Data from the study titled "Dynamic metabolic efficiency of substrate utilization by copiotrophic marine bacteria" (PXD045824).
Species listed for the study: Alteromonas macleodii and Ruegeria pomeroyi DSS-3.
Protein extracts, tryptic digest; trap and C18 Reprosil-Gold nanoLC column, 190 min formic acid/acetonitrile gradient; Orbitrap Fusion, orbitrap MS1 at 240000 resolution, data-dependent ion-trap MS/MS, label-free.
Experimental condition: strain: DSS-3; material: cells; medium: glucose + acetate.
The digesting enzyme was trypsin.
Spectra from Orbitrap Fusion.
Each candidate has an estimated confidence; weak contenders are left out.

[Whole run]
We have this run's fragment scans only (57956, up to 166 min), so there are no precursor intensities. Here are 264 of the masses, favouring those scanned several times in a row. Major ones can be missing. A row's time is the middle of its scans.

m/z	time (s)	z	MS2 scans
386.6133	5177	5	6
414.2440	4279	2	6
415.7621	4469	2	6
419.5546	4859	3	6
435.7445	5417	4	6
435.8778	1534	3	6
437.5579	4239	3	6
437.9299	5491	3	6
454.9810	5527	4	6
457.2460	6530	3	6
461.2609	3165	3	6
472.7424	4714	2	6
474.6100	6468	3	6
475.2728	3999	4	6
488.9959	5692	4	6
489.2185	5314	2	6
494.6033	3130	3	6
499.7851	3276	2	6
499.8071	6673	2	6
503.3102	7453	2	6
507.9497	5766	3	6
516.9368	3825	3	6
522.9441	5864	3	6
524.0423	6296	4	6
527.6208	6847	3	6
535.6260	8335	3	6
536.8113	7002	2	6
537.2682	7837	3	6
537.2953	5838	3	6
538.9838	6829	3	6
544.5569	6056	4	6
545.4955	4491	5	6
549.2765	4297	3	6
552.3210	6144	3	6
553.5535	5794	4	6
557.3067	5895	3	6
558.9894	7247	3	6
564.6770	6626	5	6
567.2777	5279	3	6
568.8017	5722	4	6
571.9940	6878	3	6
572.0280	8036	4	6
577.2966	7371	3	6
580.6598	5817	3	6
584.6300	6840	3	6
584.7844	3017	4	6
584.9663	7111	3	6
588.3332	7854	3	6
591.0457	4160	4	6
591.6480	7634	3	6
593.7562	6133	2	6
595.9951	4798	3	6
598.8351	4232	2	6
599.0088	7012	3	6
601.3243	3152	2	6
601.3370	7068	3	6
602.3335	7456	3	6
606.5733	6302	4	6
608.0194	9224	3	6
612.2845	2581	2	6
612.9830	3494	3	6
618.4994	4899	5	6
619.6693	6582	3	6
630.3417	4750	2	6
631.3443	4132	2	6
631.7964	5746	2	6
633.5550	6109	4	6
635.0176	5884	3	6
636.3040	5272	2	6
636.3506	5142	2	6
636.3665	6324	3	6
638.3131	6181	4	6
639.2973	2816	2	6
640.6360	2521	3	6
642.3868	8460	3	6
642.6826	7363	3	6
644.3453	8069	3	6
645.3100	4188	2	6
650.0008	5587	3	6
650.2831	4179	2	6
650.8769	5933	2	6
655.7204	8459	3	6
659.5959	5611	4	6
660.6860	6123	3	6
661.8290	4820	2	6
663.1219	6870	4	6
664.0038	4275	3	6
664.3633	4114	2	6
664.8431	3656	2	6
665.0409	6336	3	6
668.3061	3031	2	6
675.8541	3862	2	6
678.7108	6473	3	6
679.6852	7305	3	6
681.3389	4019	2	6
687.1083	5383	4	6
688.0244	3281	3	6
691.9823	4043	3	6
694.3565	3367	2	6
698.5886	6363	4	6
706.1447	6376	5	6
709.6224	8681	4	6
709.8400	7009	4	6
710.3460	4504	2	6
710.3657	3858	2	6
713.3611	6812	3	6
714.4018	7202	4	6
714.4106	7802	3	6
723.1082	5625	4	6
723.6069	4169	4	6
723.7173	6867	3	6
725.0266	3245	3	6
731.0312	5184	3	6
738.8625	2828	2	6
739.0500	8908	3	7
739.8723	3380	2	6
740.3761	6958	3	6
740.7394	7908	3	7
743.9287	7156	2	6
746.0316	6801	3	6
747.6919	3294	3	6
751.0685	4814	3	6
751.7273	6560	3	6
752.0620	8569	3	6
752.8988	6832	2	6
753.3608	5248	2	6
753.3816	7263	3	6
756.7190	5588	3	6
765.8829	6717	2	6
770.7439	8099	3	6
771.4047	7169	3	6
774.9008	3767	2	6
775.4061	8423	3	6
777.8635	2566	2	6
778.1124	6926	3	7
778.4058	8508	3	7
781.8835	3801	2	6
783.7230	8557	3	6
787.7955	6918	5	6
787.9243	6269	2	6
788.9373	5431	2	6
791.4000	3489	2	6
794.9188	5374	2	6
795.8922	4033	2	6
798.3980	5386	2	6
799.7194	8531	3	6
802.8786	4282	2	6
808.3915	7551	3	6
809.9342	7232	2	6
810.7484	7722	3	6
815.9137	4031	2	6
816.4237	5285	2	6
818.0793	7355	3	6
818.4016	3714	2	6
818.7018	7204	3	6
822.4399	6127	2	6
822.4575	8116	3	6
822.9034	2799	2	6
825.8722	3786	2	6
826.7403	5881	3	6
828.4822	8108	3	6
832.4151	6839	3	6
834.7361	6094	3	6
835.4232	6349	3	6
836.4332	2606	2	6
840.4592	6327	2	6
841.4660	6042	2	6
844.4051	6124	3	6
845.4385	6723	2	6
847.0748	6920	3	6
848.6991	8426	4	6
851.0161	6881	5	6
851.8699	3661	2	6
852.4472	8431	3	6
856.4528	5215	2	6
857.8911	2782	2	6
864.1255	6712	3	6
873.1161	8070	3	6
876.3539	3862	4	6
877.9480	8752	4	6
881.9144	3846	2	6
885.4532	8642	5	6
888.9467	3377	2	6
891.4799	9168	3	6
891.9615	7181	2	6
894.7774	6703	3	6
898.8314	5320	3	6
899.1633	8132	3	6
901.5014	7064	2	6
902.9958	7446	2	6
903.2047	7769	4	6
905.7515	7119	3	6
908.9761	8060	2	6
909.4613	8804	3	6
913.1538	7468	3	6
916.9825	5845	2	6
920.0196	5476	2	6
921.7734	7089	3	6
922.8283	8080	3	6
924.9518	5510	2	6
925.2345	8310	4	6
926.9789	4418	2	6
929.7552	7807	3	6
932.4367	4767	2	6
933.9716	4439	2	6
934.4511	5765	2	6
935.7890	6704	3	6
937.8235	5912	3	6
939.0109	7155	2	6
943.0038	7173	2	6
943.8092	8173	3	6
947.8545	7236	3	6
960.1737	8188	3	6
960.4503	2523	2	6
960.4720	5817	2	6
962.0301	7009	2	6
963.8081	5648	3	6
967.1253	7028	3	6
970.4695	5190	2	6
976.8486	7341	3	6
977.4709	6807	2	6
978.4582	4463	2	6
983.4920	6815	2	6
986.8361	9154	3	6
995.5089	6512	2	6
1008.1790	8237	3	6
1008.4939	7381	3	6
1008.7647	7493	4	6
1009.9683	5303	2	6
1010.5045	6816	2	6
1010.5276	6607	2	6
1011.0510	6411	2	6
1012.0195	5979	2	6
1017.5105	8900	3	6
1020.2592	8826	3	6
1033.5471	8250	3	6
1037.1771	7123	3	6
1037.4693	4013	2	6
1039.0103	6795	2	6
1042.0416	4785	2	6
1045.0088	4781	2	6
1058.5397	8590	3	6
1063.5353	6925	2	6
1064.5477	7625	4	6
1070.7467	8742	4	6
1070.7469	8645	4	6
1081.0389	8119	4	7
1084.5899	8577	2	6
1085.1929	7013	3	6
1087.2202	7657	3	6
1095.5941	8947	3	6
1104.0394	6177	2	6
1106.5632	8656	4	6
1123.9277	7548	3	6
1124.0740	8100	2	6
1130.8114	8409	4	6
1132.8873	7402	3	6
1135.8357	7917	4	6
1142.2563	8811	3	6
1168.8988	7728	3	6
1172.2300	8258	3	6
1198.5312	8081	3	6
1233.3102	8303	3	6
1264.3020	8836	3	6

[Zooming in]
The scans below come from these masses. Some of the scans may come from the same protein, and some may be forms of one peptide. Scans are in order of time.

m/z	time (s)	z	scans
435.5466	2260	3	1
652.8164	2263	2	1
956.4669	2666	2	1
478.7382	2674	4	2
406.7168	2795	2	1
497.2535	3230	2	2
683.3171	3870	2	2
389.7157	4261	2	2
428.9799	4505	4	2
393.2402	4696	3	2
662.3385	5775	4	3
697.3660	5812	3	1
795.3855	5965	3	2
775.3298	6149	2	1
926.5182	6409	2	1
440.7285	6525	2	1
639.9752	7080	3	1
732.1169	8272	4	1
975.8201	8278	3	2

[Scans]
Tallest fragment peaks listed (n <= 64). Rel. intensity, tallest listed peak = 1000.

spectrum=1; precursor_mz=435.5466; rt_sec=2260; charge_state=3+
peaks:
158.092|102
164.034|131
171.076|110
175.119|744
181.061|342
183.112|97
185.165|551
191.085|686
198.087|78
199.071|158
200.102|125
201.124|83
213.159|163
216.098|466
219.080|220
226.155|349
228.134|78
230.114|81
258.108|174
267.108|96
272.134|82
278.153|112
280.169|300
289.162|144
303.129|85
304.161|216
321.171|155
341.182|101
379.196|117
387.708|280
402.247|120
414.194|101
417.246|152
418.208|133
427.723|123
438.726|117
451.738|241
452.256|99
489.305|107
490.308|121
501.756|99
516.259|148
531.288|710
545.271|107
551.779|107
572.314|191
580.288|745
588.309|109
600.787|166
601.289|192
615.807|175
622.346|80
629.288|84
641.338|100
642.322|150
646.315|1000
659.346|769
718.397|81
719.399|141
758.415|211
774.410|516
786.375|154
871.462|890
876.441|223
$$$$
Assignments:
* 175.119 = y1
* 304.161 = y2
* 417.246 = y3
* 531.288 = y4
* 646.315 = y5
* 774.410 = y6
* 387.708 = y6++
* 871.462 = y7
* 501.756 = y8++
* 545.271 = y9++
* 216.098 = b2
* 303.129 = b3
* 158.092 = y1-NH3
* 629.288 = y5-NH3
* 379.196 = y6-NH3++
* 427.723 = y7-NH3++
* 600.787 = y10-NH3++
* 198.087 = b2-H2O
* 199.071 = b2-NH3
* 191.085 = SM-CO internal
* 219.080 = SM internal
* 226.155 = PK internal
* 228.134 = NI internal
* 341.182 = PKD internal
* 601.289 = y10-NH3++ 13C
Matches:
1. SQSMPKDNIER 0.99

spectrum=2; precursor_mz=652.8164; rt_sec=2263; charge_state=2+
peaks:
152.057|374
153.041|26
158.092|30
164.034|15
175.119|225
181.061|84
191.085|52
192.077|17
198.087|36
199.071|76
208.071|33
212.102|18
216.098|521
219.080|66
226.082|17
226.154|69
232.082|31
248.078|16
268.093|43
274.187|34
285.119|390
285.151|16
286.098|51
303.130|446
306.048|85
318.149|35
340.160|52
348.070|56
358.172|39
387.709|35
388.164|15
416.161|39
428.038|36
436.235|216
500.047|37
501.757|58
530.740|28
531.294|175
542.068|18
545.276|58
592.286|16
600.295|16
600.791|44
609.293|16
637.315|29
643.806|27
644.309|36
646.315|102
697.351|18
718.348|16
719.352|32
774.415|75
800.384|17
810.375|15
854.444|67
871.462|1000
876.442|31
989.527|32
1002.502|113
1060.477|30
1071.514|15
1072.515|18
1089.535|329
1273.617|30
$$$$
Same neutral mass as scan 1, in a different charge state and at about the same time. Shared peaks include scan 1's b3, y1, y5, y6, y6++, y7, y8++ and y9++.
Assignments:
* 175.119 = y1
* 646.315 = y5
* 774.415 = y6
* 387.709 = y6++
* 871.462 = y7
* 436.235 = y7++
* 1002.502 = y8
* 501.757 = y8++
* 1089.535 = y9
* 545.276 = y9++
* 216.098 = b2
* 303.130 = b3
* 158.092 = y1-NH3
* 854.444 = y7-NH3
* 1072.515 = y9-NH3
* 600.295 = y10-H2O++
* 600.791 = y10-NH3++
* 198.087 = b2-H2O
* 199.071 = b2-NH3
* 285.119 = b3-H2O
* 416.161 = b4-H2O
* 643.806 = precursor-H2O++
* 644.309 = precursor-NH3++
* 191.085 = SM-CO internal
* 219.080 = SM internal
* 226.154 = PK internal
* 358.172 = KDN internal
* 697.351 = PKDNIE internal
Matches:
1. SQSMPKDNIER 0.99

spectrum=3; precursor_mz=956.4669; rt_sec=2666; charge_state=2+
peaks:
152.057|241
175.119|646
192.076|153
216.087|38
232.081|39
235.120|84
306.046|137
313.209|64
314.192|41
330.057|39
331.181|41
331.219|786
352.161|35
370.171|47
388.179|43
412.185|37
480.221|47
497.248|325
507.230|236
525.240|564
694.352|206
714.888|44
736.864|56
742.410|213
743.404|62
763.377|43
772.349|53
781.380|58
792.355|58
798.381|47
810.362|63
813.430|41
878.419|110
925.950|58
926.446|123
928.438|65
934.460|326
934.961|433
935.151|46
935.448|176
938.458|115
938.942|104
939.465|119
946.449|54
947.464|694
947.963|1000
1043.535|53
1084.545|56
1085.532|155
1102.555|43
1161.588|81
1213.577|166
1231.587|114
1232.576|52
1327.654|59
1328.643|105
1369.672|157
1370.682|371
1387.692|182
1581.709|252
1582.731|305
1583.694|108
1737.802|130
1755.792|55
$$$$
Assignments:
* 175.119 = y1
* 331.219 = y2
* 1102.555 = y9
* 1387.692 = y12
* 694.352 = y12++
* 388.179 = b5
* 525.240 = b6
* 810.362 = b9
* 1581.709 = b16
* 1737.802 = b17
* 313.209 = y2-H2O
* 314.192 = y2-NH3
* 1084.545 = y9-H2O
* 1085.532 = y9-NH3
* 1369.672 = y12-H2O
* 1370.682 = y12-NH3
* 370.171 = b5-H2O
* 507.230 = b6-H2O
* 792.355 = b9-H2O
* 497.248 = a6
* 947.464 = precursor-H2O++
* 947.963 = precursor-NH3++
* 235.120 = HP internal
Matches:
1. TGSAAHPSTPPGEIYDRR 0.90

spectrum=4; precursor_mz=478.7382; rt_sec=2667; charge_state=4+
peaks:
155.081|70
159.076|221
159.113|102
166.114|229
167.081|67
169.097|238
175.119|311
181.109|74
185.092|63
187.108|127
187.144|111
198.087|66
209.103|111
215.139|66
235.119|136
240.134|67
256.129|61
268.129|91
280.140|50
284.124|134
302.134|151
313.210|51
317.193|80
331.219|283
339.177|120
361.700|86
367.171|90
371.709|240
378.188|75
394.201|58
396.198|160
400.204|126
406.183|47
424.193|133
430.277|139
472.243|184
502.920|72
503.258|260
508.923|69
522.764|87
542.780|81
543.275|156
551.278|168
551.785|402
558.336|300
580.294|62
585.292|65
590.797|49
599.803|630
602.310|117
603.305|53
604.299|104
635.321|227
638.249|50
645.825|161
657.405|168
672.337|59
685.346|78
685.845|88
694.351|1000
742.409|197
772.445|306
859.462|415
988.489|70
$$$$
The same neutral mass as scan 3, at another charge and at about the same time. Recurring here: scan 3's y1, y2 and y12++.
Assignments:
* 175.119 = y1
* 331.219 = y2
* 166.114 = y2++
* 361.700 = y5++
* 503.258 = y8++
* 551.785 = y9++
* 602.310 = y10++
* 645.825 = y11++
* 694.351 = y12++
* 508.923 = y13+++
* 585.292 = y16+++
* 604.299 = y17+++
* 159.076 = b2
* 313.210 = y2-H2O
* 988.489 = y8-NH3
* 542.780 = y9-H2O++
* 543.275 = y9-NH3++
* 685.346 = y12-H2O++
* 685.845 = y12-NH3++
* 280.140 = AAH internal
* 284.124 = PGE internal
* 367.171 = SAAH internal
Matches:
1. TGSAAHPSTPPGEIYDRR 0.99

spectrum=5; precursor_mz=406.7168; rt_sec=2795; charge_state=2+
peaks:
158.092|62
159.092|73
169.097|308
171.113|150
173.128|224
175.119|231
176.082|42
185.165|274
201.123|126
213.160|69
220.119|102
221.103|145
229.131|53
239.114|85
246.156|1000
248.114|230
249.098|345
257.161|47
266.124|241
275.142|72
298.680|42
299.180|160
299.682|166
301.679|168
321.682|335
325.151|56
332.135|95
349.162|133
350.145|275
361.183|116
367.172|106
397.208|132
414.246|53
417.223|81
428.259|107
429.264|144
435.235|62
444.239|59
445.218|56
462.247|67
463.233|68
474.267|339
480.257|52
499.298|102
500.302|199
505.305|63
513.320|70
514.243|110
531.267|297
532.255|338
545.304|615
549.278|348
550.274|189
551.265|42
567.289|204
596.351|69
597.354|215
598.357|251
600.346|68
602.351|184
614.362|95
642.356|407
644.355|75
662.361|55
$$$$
Assignments:
* 266.124 = b2
* 367.172 = b3
* 480.257 = b4
* 567.289 = b5
* 248.114 = b2-H2O
* 249.098 = b2-NH3
* 349.162 = b3-H2O
* 350.145 = b3-NH3
* 462.247 = b4-H2O
* 463.233 = b4-NH3
* 549.278 = b5-H2O
* 275.142 = b5-H2O++
* 662.361 = b6-H2O
Matches:
1. QHTLSLGG 0.95

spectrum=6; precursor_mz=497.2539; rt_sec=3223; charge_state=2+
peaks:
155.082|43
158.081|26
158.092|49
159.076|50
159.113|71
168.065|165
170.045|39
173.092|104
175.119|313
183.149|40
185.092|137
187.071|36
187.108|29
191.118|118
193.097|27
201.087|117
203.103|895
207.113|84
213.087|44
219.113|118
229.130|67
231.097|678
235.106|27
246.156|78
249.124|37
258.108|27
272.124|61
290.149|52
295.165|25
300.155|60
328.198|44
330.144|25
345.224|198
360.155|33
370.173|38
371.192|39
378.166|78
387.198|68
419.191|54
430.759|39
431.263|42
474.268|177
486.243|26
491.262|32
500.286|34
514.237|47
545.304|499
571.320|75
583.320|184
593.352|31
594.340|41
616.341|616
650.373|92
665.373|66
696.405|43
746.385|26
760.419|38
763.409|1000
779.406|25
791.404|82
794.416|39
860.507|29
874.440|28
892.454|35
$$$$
Assignments:
* 175.119 = y1
* 246.156 = y2
* 345.224 = y3
* 474.268 = y4
* 545.304 = y5
* 616.341 = y6
* 763.409 = y7
* 892.454 = y8
* 231.097 = b2
* 378.166 = b3
* 158.092 = y1-NH3
* 229.130 = y2-NH3
* 328.198 = y3-NH3
* 746.385 = y7-NH3
* 874.440 = y8-H2O
* 213.087 = b2-H2O
* 360.155 = b3-H2O
* 203.103 = a2
* 173.092 = AE-CO internal
* 191.118 = FA-CO internal
* 201.087 = AE internal
* 219.113 = FA internal
* 272.124 = AAE internal
* 290.149 = FAA internal
* 300.155 = AEV internal
* 371.192 = AAEV internal
* 419.191 = EFAA internal
Matches:
1. TEFAAEVAR 0.99

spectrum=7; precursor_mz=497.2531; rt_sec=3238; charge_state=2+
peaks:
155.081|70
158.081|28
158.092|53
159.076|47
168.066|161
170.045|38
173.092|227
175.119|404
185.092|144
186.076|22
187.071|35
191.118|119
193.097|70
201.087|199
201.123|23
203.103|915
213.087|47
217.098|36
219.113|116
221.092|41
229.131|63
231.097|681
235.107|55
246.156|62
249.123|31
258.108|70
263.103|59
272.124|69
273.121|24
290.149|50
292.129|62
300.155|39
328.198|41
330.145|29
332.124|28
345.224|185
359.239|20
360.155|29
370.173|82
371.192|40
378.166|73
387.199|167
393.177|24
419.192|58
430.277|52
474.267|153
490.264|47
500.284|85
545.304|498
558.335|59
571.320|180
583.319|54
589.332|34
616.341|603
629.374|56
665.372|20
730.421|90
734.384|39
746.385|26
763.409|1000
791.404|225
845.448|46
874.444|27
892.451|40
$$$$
The same precursor as scan 6 and at about the same time. Recurring here: scan 6's y1, y2, y3, y4, y5, y6, y7 and y8.
Assignments:
* 175.119 = y1
* 246.156 = y2
* 345.224 = y3
* 474.267 = y4
* 545.304 = y5
* 616.341 = y6
* 763.409 = y7
* 892.451 = y8
* 231.097 = b2
* 378.166 = b3
* 158.092 = y1-NH3
* 229.131 = y2-NH3
* 328.198 = y3-NH3
* 746.385 = y7-NH3
* 874.444 = y8-H2O
* 213.087 = b2-H2O
* 360.155 = b3-H2O
* 203.103 = a2
* 173.092 = AE-CO internal
* 191.118 = FA-CO internal
* 201.087 = AE internal
* 219.113 = FA internal
* 272.124 = AAE internal
* 290.149 = FAA internal
* 300.155 = AEV internal
* 371.192 = AAEV internal
* 419.192 = EFAA internal
Matches:
1. TEFAAEVAR 0.99

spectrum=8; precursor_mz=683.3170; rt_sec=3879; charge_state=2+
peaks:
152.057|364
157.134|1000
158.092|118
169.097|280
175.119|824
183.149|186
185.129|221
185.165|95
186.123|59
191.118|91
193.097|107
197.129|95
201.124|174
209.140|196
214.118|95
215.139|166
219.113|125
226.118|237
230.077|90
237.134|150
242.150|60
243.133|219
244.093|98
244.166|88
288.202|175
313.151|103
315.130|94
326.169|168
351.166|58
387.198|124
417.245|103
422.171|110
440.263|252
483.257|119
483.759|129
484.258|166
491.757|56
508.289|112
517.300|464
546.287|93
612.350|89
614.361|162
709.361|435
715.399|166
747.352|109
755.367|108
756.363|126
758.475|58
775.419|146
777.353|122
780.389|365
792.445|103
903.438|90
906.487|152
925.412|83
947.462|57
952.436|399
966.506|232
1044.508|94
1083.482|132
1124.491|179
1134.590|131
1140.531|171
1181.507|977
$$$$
Assignments:
* 175.119 = y1
* 288.202 = y2
* 417.245 = y3
* 546.287 = y4
* 780.389 = y6
* 952.436 = y8
* 1124.491 = y10
* 1181.507 = y11
* 185.129 = b2
* 242.150 = b3
* 158.092 = y1-NH3
* 157.134 = a2
* 215.139 = EI-CO internal
* 230.077 = GGD internal
* 243.133 = EI internal
* 244.093 = GDA internal
Matches:
1. AIGGDGDAYEEIR 0.99

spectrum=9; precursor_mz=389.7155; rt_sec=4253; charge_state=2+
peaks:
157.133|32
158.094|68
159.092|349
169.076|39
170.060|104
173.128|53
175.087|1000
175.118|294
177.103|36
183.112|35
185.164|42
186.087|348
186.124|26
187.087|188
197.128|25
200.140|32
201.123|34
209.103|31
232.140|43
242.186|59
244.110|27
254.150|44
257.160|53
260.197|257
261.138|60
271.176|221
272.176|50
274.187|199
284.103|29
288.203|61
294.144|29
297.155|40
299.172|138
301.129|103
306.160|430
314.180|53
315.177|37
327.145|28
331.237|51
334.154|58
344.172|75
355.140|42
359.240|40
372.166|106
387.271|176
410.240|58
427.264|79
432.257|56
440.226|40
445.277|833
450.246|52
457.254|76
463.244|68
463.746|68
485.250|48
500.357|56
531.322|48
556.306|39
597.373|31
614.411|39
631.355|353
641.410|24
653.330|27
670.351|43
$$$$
Assignments:
* 260.197 = y2
* 331.237 = y3
* 445.277 = y5
* 631.355 = y6
* 334.154 = b2
* 242.186 = y2-H2O
* 306.160 = a2
* 186.087 = GGA internal
* 299.172 = GGAL internal
* 301.129 = WGG internal
* 372.166 = WGGA internal
* 159.092 = immonium W
Matches:
1. FWGGALK 0.90

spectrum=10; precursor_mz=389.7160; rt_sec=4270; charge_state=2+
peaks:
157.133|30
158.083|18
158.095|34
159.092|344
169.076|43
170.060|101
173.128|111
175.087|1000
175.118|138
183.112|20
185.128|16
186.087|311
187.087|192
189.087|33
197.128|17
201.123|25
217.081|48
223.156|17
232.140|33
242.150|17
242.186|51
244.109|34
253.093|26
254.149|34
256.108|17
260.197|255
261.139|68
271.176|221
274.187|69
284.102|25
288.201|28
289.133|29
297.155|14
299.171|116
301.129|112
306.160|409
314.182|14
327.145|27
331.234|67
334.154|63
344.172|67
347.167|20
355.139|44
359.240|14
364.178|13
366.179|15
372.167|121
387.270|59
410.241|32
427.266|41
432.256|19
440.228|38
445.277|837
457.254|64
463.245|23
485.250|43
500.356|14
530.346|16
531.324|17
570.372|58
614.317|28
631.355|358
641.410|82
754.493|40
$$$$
The same precursor as scan 9 and at about the same time. Shared peaks include scan 9's b2, y2, y3, y5 and y6.
Assignments:
* 260.197 = y2
* 331.234 = y3
* 445.277 = y5
* 631.355 = y6
* 334.154 = b2
* 242.186 = y2-H2O
* 306.160 = a2
* 186.087 = GGA internal
* 242.150 = GAL internal
* 299.171 = GGAL internal
* 301.129 = WGG internal
* 372.167 = WGGA internal
* 159.092 = immonium W
Matches:
1. FWGGALK 0.90

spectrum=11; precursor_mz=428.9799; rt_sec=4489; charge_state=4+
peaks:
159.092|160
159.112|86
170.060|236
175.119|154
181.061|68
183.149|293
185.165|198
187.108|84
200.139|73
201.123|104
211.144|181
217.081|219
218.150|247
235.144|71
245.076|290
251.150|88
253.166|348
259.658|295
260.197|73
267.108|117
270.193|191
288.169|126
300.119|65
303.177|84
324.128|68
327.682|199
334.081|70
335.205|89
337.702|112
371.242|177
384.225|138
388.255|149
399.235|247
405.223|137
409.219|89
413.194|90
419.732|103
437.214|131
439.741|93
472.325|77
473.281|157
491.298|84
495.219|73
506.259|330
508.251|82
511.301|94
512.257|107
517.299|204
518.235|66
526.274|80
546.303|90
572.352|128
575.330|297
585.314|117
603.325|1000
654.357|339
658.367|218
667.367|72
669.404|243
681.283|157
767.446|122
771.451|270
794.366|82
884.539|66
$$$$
Assignments:
* 218.150 = y2
* 388.255 = y4
* 517.299 = y5
* 654.357 = y6
* 327.682 = y6++
* 767.446 = y7
* 384.225 = y7++
* 506.259 = y9++
* 270.193 = b2
* 399.235 = b3
* 546.303 = b4
* 603.325 = b5
* 200.139 = y2-H2O
* 201.123 = y2-NH3
* 439.741 = y8-H2O++
* 253.166 = b2-NH3
* 585.314 = b5-H2O
* 371.242 = a3
* 575.330 = a5
* 217.081 = DE-CO internal
* 245.076 = DE internal
* 251.150 = LH internal
* 267.108 = HE internal
* 324.128 = HEG internal
* 437.214 = LHEG internal
* 495.219 = DELH internal
Matches:
1. LREFGVDELHEGIAK 0.99
Probable co-eluting peptide: VSDPIIFGHAVK/3 at m/z 428.24, with b2 187.108, y5 511.301, y6 658.367, y7 771.451, y8 884.539

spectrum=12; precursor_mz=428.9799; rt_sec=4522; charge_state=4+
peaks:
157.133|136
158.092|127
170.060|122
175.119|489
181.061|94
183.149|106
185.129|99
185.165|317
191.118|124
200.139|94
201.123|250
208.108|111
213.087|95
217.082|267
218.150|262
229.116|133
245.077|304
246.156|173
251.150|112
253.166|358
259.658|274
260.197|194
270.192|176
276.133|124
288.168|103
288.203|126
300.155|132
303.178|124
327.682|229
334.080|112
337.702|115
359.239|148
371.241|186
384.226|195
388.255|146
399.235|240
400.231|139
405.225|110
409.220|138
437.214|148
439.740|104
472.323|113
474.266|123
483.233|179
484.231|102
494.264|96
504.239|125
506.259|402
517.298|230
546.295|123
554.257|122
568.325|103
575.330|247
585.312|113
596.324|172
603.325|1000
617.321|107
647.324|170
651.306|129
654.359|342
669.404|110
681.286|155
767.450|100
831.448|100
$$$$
Same precursor as scan 11. Shared peaks include that scan's b5, y2, y4, y5, y6, y6++, y7++ and y9++.
Assignments:
* 218.150 = y2
* 388.255 = y4
* 517.298 = y5
* 654.359 = y6
* 327.682 = y6++
* 384.226 = y7++
* 506.259 = y9++
* 270.192 = b2
* 399.235 = b3
* 603.325 = b5
* 200.139 = y2-H2O
* 201.123 = y2-NH3
* 439.740 = y8-H2O++
* 253.166 = b2-NH3
* 191.118 = b3-H2O++
* 585.312 = b5-H2O
* 371.241 = a3
* 575.330 = a5
* 157.133 = IA-CO internal
* 185.129 = IA internal
* 217.082 = DE-CO internal
* 245.077 = DE internal
* 251.150 = LH internal
* 300.155 = EGI internal
* 437.214 = LHEG internal
Matches:
1. LREFGVDELHEGIAK 0.99

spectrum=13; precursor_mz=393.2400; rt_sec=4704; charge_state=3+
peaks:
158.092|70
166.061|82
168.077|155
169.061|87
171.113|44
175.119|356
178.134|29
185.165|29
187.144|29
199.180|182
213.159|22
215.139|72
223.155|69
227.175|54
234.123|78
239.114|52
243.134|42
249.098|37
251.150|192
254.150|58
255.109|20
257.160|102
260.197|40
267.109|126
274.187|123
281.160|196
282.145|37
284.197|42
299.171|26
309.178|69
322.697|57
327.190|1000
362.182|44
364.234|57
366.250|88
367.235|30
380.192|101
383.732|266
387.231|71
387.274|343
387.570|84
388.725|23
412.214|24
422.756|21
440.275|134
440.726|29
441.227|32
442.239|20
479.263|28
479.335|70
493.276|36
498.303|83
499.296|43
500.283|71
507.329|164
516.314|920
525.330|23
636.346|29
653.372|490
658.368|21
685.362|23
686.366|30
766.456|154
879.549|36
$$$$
Assignments:
* 175.119 = y1
* 274.187 = y2
* 387.274 = y3
* 516.314 = y4
* 653.372 = y5
* 327.190 = y5++
* 766.456 = y6
* 383.732 = y6++
* 440.275 = y7++
* 299.171 = b3
* 257.160 = y2-NH3
* 498.303 = y4-H2O
* 636.346 = y5-NH3
* 168.077 = b2-H2O
* 169.061 = b2-NH3
* 281.160 = b3-H2O
* 282.145 = b3-NH3
* 507.329 = b5-H2O
* 322.697 = b6-H2O++
* 158.092 = a2
* 171.113 = GL internal
* 185.165 = IV-CO internal
* 199.180 = LL-CO internal
* 213.159 = IV internal
* 215.139 = EI-CO internal
* 223.155 = LH-CO internal
* 227.175 = LL internal
* 239.114 = HE-CO internal
* 243.134 = EI internal
* 249.098 = HE-H2O internal
* 251.150 = LH internal
* 267.109 = HE internal
* 284.197 = GLL internal
* 362.182 = LHE-H2O internal
* 364.234 = LLH internal
* 380.192 = LHE internal
* 479.263 = HEIV internal
* 493.276 = LLHE internal
Matches:
1. QGLLLHEIVR 0.99

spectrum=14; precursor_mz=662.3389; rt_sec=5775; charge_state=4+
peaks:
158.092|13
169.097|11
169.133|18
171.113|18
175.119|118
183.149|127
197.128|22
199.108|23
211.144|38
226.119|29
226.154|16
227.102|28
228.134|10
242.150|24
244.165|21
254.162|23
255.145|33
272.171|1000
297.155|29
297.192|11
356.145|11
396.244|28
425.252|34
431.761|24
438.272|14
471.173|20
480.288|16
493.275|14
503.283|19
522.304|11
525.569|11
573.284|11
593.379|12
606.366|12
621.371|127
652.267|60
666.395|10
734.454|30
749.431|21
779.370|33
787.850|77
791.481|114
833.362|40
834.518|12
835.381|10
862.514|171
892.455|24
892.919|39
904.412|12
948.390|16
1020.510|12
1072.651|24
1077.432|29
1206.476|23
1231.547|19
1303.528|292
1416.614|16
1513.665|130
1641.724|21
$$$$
Assignments:
* 175.119 = y1
* 272.171 = y2
* 787.850 = y13++
* 525.569 = y13+++
* 892.919 = y15++
* 226.154 = b2
* 425.252 = b4
* 522.304 = b5
* 621.371 = b6
* 734.454 = b7
* 791.481 = b8
* 396.244 = b8++
* 862.514 = b9
* 431.761 = b9++
* 480.288 = b10++
* 1072.651 = b11
* 158.092 = y1-NH3
* 254.162 = y2-H2O
* 255.145 = y2-NH3
* 835.381 = y14-H2O++
* 169.097 = b3-NH3++
* 593.379 = a6
* 834.518 = a9
* 169.133 = PV-CO internal
* 171.113 = IG internal
* 183.149 = PI-CO internal
* 197.128 = PV internal
* 199.108 = PE-CO internal
* 211.144 = PI internal
* 226.119 = PQ internal
* 227.102 = PE internal
* 242.150 = IGA internal
* 297.155 = PQA internal
* 356.145 = PEE internal
* 438.272 = PVIGA internal
* 471.173 = PEED internal
* 493.275 = PQAPV internal
Matches:
1. KPQAPVIGAPIPEEDMEMLGRDPR 0.90

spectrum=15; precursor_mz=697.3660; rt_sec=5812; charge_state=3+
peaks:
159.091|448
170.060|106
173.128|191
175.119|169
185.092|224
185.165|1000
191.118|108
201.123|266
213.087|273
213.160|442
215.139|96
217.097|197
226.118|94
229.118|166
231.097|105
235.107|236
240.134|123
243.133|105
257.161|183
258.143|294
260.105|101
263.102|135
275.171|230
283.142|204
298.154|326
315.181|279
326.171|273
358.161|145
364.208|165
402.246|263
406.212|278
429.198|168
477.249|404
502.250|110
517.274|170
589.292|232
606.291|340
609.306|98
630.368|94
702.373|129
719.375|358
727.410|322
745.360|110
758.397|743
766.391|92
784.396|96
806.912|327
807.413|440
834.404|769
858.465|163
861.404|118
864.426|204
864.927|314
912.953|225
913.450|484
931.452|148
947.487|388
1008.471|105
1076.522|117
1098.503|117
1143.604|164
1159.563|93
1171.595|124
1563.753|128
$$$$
Assignments:
* 275.171 = y2
* 406.212 = y3
* 477.249 = y4
* 606.291 = y5
* 719.375 = y6
* 834.404 = y7
* 947.487 = y8
* 1076.522 = y9
* 589.292 = y10++
* 1563.753 = y14
* 213.160 = b2
* 1143.604 = b10
* 257.161 = y2-H2O
* 258.143 = y2-NH3
* 1159.563 = y10-H2O
* 185.165 = a2
* 185.092 = PS internal
* 201.123 = LD-CO internal
* 213.087 = TE-H2O internal
* 215.139 = EL-CO internal
* 229.118 = LD internal
* 231.097 = TE internal
* 243.133 = EL internal
* 260.105 = MQ internal
* 315.181 = WK internal
* 358.161 = ELD internal
* 429.198 = DLEA internal
* 159.091 = immonium W
Matches:
1. LVWKPSTTTELDLEAMQK 0.99

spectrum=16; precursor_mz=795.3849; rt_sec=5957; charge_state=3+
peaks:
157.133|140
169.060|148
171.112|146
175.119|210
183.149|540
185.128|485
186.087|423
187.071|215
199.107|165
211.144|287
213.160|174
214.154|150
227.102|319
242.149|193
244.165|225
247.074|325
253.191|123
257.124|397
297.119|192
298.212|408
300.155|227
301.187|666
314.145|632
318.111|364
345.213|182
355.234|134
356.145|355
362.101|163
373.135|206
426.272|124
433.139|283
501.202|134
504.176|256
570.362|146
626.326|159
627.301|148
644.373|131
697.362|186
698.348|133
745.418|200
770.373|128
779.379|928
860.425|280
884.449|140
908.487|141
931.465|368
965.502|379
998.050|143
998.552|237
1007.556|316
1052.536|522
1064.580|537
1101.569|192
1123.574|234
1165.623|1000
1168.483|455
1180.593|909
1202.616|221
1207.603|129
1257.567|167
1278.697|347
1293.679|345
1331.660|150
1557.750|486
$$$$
Assignments:
* 301.187 = y3
* 626.326 = y6
* 697.362 = y7
* 860.425 = y8
* 931.465 = y9
* 1101.569 = y11
* 1202.616 = y12
* 1331.660 = y13
* 1557.750 = y15
* 779.379 = y15++
* 884.449 = y17++
* 187.071 = b2
* 318.111 = b3
* 433.139 = b4
* 504.176 = b5
* 770.373 = y15-H2O++
* 169.060 = b2-H2O
* 242.149 = GLA internal
* 300.155 = DAL internal
* 356.145 = PEE internal
* 362.101 = DMD internal
* 627.301 = PEETGL internal
Matches:
1. ADMDALPIPEETGLAYASTHPGK 0.99

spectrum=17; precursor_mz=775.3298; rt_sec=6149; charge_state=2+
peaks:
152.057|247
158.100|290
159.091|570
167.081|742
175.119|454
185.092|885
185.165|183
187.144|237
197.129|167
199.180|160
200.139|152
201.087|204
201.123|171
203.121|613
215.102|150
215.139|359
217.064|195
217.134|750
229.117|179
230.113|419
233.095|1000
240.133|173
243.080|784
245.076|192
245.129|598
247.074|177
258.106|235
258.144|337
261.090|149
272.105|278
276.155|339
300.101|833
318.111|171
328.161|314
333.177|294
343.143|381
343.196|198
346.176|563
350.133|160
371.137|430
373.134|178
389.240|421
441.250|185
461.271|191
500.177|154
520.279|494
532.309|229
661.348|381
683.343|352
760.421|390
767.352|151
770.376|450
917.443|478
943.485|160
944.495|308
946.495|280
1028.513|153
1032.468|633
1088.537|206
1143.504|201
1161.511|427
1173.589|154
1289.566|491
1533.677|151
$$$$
Assignments:
* 276.155 = y2
* 389.240 = y3
* 520.279 = y4
* 683.343 = y5
* 770.376 = y6
* 917.443 = y7
* 1032.468 = y8
* 1161.511 = y9
* 1289.566 = y11
* 261.090 = b2
* 318.111 = b3
* 258.144 = y2-H2O
* 1143.504 = y9-H2O
* 243.080 = b2-H2O
* 300.101 = b3-H2O
* 371.137 = b4-H2O
* 500.177 = b5-H2O
* 233.095 = a2
* 258.106 = GAE internal
* 350.133 = DFS internal
* 373.134 = GAED internal
Matches:
1. EMGAEDFSYMLEK 0.99

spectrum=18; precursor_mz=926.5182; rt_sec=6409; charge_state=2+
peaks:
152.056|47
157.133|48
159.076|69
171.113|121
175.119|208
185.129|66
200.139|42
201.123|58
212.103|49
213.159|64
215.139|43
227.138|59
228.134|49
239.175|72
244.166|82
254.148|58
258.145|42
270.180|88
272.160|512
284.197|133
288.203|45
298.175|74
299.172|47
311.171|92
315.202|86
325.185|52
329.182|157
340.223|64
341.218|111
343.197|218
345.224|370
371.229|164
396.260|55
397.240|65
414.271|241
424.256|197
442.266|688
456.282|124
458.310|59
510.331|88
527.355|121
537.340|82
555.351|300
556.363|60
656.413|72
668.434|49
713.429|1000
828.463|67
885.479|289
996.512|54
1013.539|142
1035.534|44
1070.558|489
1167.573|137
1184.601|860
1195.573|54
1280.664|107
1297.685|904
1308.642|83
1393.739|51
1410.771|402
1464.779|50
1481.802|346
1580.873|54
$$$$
Assignments:
* 175.119 = y1
* 288.203 = y2
* 345.224 = y3
* 458.310 = y4
* 656.413 = y6
* 713.429 = y7
* 828.463 = y8
* 885.479 = y9
* 1013.539 = y10
* 1070.558 = y11
* 1184.601 = y12
* 1297.685 = y13
* 1410.771 = y14
* 1481.802 = y15
* 1580.873 = y16
* 159.076 = b2
* 272.160 = b3
* 371.229 = b4
* 442.266 = b5
* 555.351 = b6
* 668.434 = b7
* 996.512 = y10-NH3
* 1167.573 = y12-NH3
* 1280.664 = y13-NH3
* 1393.739 = y14-NH3
* 1464.779 = y15-NH3
* 254.148 = b3-H2O
* 424.256 = b5-H2O
* 537.340 = b6-H2O
* 244.166 = a3
* 414.271 = a5
* 527.355 = a6
* 157.133 = AI-CO internal
* 171.113 = GI internal
* 185.129 = AI internal
* 200.139 = IN-CO internal
* 213.159 = IV internal
* 215.139 = TI internal
* 228.134 = IN internal
* 270.180 = GIV internal
* 284.197 = IVA internal
* 341.218 = IIN internal
Matches:
1. TGIVAIINGQGDGPTIGLR 0.99

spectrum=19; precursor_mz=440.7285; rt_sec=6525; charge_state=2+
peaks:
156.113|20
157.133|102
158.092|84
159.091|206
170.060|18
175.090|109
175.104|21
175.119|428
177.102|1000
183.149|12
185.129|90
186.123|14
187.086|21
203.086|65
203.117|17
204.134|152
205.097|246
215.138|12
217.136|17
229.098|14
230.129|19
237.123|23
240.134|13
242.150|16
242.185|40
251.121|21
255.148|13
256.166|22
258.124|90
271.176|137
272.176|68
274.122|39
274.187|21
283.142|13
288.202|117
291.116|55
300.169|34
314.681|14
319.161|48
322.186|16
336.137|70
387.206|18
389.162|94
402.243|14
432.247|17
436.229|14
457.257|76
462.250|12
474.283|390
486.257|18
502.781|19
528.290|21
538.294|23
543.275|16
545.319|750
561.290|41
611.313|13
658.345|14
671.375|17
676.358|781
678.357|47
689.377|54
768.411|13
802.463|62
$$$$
Assignments:
* 175.119 = y1
* 288.202 = y2
* 474.283 = y3
* 545.319 = y4
* 676.358 = y5
* 205.097 = b2
* 336.137 = b3
* 158.092 = y1-NH3
* 271.176 = y2-NH3
* 457.257 = y3-NH3
* 528.290 = y4-NH3
* 187.086 = b2-H2O
* 389.162 = b4-H2O
* 177.102 = a2
* 175.090 = MA-CO internal
* 203.086 = MA internal
* 230.129 = AW-CO internal
* 258.124 = AW internal
* 272.176 = WL-CO internal
* 300.169 = WL internal
* 159.091 = immonium W
Matches:
1. GFMAWLR 0.99
Probable co-eluting peptide: GAIAAMLKELDGK/3 at m/z 439.58, with y2 204.134, b3 242.150, y3 319.161, y4 432.247, y5 561.290, y6 689.377, y7 802.463

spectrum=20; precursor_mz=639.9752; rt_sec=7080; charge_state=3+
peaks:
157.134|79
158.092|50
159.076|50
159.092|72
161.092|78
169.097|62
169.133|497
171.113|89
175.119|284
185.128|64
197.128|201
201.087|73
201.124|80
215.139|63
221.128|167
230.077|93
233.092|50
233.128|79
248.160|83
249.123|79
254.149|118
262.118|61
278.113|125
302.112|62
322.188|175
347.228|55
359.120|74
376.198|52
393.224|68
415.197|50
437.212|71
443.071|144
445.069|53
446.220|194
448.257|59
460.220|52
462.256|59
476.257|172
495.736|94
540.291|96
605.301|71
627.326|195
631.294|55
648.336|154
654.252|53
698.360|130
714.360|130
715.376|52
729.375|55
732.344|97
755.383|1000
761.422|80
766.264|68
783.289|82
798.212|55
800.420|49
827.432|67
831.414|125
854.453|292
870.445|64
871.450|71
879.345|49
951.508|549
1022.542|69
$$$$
Assignments:
* 175.119 = y1
* 393.224 = y3
* 540.291 = y4
* 627.326 = y5
* 698.360 = y6
* 755.383 = y7
* 854.453 = y8
* 951.508 = y9
* 476.257 = y9++
* 1022.542 = y10
* 278.113 = b2
* 654.252 = b5
* 783.289 = b6
* 158.092 = y1-NH3
* 376.198 = y3-NH3
* 766.264 = b6-NH3
* 879.345 = b7-NH3
* 157.134 = IA-CO internal
* 159.076 = AS internal
* 169.097 = AP internal
* 169.133 = PV-CO internal
* 185.128 = IA internal
* 197.128 = PV internal
* 230.077 = ND internal
* 254.149 = PVG internal
* 262.118 = NF internal
* 359.120 = NDE internal
Matches:
1. YNFNDEIAPVGASFFAR 0.99

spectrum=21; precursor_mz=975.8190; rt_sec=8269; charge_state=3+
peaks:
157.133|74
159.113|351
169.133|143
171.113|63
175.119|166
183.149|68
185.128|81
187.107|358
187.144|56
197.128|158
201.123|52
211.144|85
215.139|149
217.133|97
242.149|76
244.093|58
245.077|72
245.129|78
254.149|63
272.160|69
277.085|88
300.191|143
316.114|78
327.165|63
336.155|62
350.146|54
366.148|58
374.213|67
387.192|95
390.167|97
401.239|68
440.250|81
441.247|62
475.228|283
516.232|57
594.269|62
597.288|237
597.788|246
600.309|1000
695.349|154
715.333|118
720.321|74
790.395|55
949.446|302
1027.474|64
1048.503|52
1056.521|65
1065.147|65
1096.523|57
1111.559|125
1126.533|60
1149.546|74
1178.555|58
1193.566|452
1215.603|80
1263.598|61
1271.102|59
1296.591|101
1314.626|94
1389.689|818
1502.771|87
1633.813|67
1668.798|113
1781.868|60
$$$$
Assignments:
* 175.119 = y1
* 374.213 = y3
* 600.309 = y5
* 715.333 = y6
* 949.446 = y8
* 475.228 = y8++
* 1096.523 = y9
* 1193.566 = y10
* 597.288 = y10++
* 1389.689 = y12
* 695.349 = y12++
* 1502.771 = y13
* 187.107 = b2
* 300.191 = b3
* 401.239 = b4
* 1633.813 = b16
* 440.250 = b5-H2O
* 159.113 = a2
* 169.133 = PV-CO internal
* 171.113 = GL internal
* 183.149 = IP-CO internal
* 187.144 = LT-CO internal
* 197.128 = PV internal
* 211.144 = IP internal
* 215.139 = LT internal
* 245.077 = DE internal
* 245.129 = MI internal
* 254.149 = LTG-H2O internal
* 272.160 = LTG internal
* 316.114 = DEA internal
* 336.155 = TSF internal
* 350.146 = PHD internal
* 366.148 = SFM internal
* 441.247 = PVPF internal
* 594.269 = PFPHD internal
* 597.788 = y10++ 13C
Matches:
1. SVLTGLDEAATSFMIPVPFPHDPEAQR 0.99

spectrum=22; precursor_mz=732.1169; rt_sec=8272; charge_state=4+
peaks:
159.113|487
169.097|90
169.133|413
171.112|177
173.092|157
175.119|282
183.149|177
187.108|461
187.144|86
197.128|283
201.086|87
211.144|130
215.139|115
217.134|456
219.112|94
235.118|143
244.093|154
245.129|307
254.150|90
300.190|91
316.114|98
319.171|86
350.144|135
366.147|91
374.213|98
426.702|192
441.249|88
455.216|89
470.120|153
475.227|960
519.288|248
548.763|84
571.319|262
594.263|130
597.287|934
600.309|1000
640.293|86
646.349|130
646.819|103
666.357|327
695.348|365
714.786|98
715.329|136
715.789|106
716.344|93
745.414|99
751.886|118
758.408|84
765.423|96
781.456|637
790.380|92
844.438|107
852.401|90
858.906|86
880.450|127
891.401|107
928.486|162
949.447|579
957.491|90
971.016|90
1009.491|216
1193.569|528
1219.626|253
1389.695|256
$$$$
The same neutral mass as scan 21, at another charge and at about the same time. The peaks in common include scan 21's y5, y6, y8, y8++, y10, y10++, y12 and y12++.
Assignments:
* 175.119 = y1
* 374.213 = y3
* 600.309 = y5
* 715.329 = y6
* 852.401 = y7
* 426.702 = y7++
* 949.447 = y8
* 475.227 = y8++
* 548.763 = y9++
* 1193.569 = y10
* 597.287 = y10++
* 646.819 = y11++
* 1389.695 = y12
* 695.348 = y12++
* 751.886 = y13++
* 187.108 = b2
* 300.190 = b3
* 957.491 = b10
* 169.097 = b2-H2O
* 159.113 = a2
* 169.133 = PV-CO internal
* 171.112 = GL internal
* 173.092 = AT internal
* 183.149 = IP-CO internal
* 187.144 = LT-CO internal
* 197.128 = PV internal
* 201.086 = EA internal
* 211.144 = IP internal
* 215.139 = LT internal
* 217.134 = PF-CO internal
* 235.118 = PH internal
* 245.129 = PF internal
* 316.114 = DEA internal
* 350.144 = PHD internal
* 366.147 = SFM internal
* 441.249 = PVPF internal
* 594.263 = PFPHD internal
Matches:
1. SVLTGLDEAATSFMIPVPFPHDPEAQR 0.99

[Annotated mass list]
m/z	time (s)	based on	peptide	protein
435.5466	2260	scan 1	SQSMPKDNIER	SPO1072
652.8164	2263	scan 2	SQSMPKDNIER	SPO1072
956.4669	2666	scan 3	TGSAAHPSTPPGEIYDRR	Phospholipid/glycerol acyltransferase domain-containing protein (Q5LVI5)
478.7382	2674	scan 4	TGSAAHPSTPPGEIYDRR	Phospholipid/glycerol acyltransferase domain-containing protein (Q5LVI5)
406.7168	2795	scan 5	QHTLSLGG	Phospholipid/glycerol acyltransferase domain-containing protein (Q5LVI5)
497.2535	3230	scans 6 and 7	TEFAAEVAR	Amidohydrolase family protein (Q5LQM0)
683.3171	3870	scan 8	AIGGDGDAYEEIR	SPO1072
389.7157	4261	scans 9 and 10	FWGGALK	Phospholipid/glycerol acyltransferase domain-containing protein (Q5LVI5)
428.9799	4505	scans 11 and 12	LREFGVDELHEGIAK	Amidohydrolase family protein (Q5LQM0)
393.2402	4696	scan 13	QGLLLHEIVR	Phospholipid/glycerol acyltransferase domain-containing protein (Q5LVI5)
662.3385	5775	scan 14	KPQAPVIGAPIPEEDMEMLGRDPR	Phospholipid/glycerol acyltransferase domain-containing protein (Q5LVI5)
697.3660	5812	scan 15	LVWKPSTTTELDLEAMQK	SPO1072
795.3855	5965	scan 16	ADMDALPIPEETGLAYASTHPGK	Amidohydrolase family protein (Q5LQM0)
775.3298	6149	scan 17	EMGAEDFSYMLEK	Amidohydrolase family protein (Q5LQM0)
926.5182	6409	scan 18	TGIVAIINGQGDGPTIGLR	Amidohydrolase family protein (Q5LQM0)
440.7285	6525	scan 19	GFMAWLR	Phospholipid/glycerol acyltransferase domain-containing protein (Q5LVI5)
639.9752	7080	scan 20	YNFNDEIAPVGASFFAR	Amidohydrolase family protein (Q5LQM0)
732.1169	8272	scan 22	SVLTGLDEAATSFMIPVPFPHDPEAQR	Phospholipid/glycerol acyltransferase domain-containing protein (Q5LVI5)
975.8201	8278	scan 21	SVLTGLDEAATSFMIPVPFPHDPEAQR	Phospholipid/glycerol acyltransferase domain-containing protein (Q5LVI5)

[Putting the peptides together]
- Scans 1, 2, 8 and 15: 3 peptides of Probable transcriptional regulatory protein SPO1072 (SPO1072, Q5LUI2). These scans cover residues 58-68, 73-85 and 198-215 of its 246 residues.
- Scans 3, 4, 5, 9, 10, 13, 14, 19, 21 and 22: 7 peptides of Phospholipid/glycerol acyltransferase domain-containing protein (SPO0716, Q5LVI5). These scans cover residues 10-27, 75-81, 136-162, 244-253 and 257-295 of its 295 residues.
- Scans 6, 7, 11, 12, 16, 17, 18 and 20: 6 peptides of Amidohydrolase family protein (SPO2468, Q5LQM0). These scans cover residues 42-98, 306-314, 329-341 and 362-378 of its 387 residues.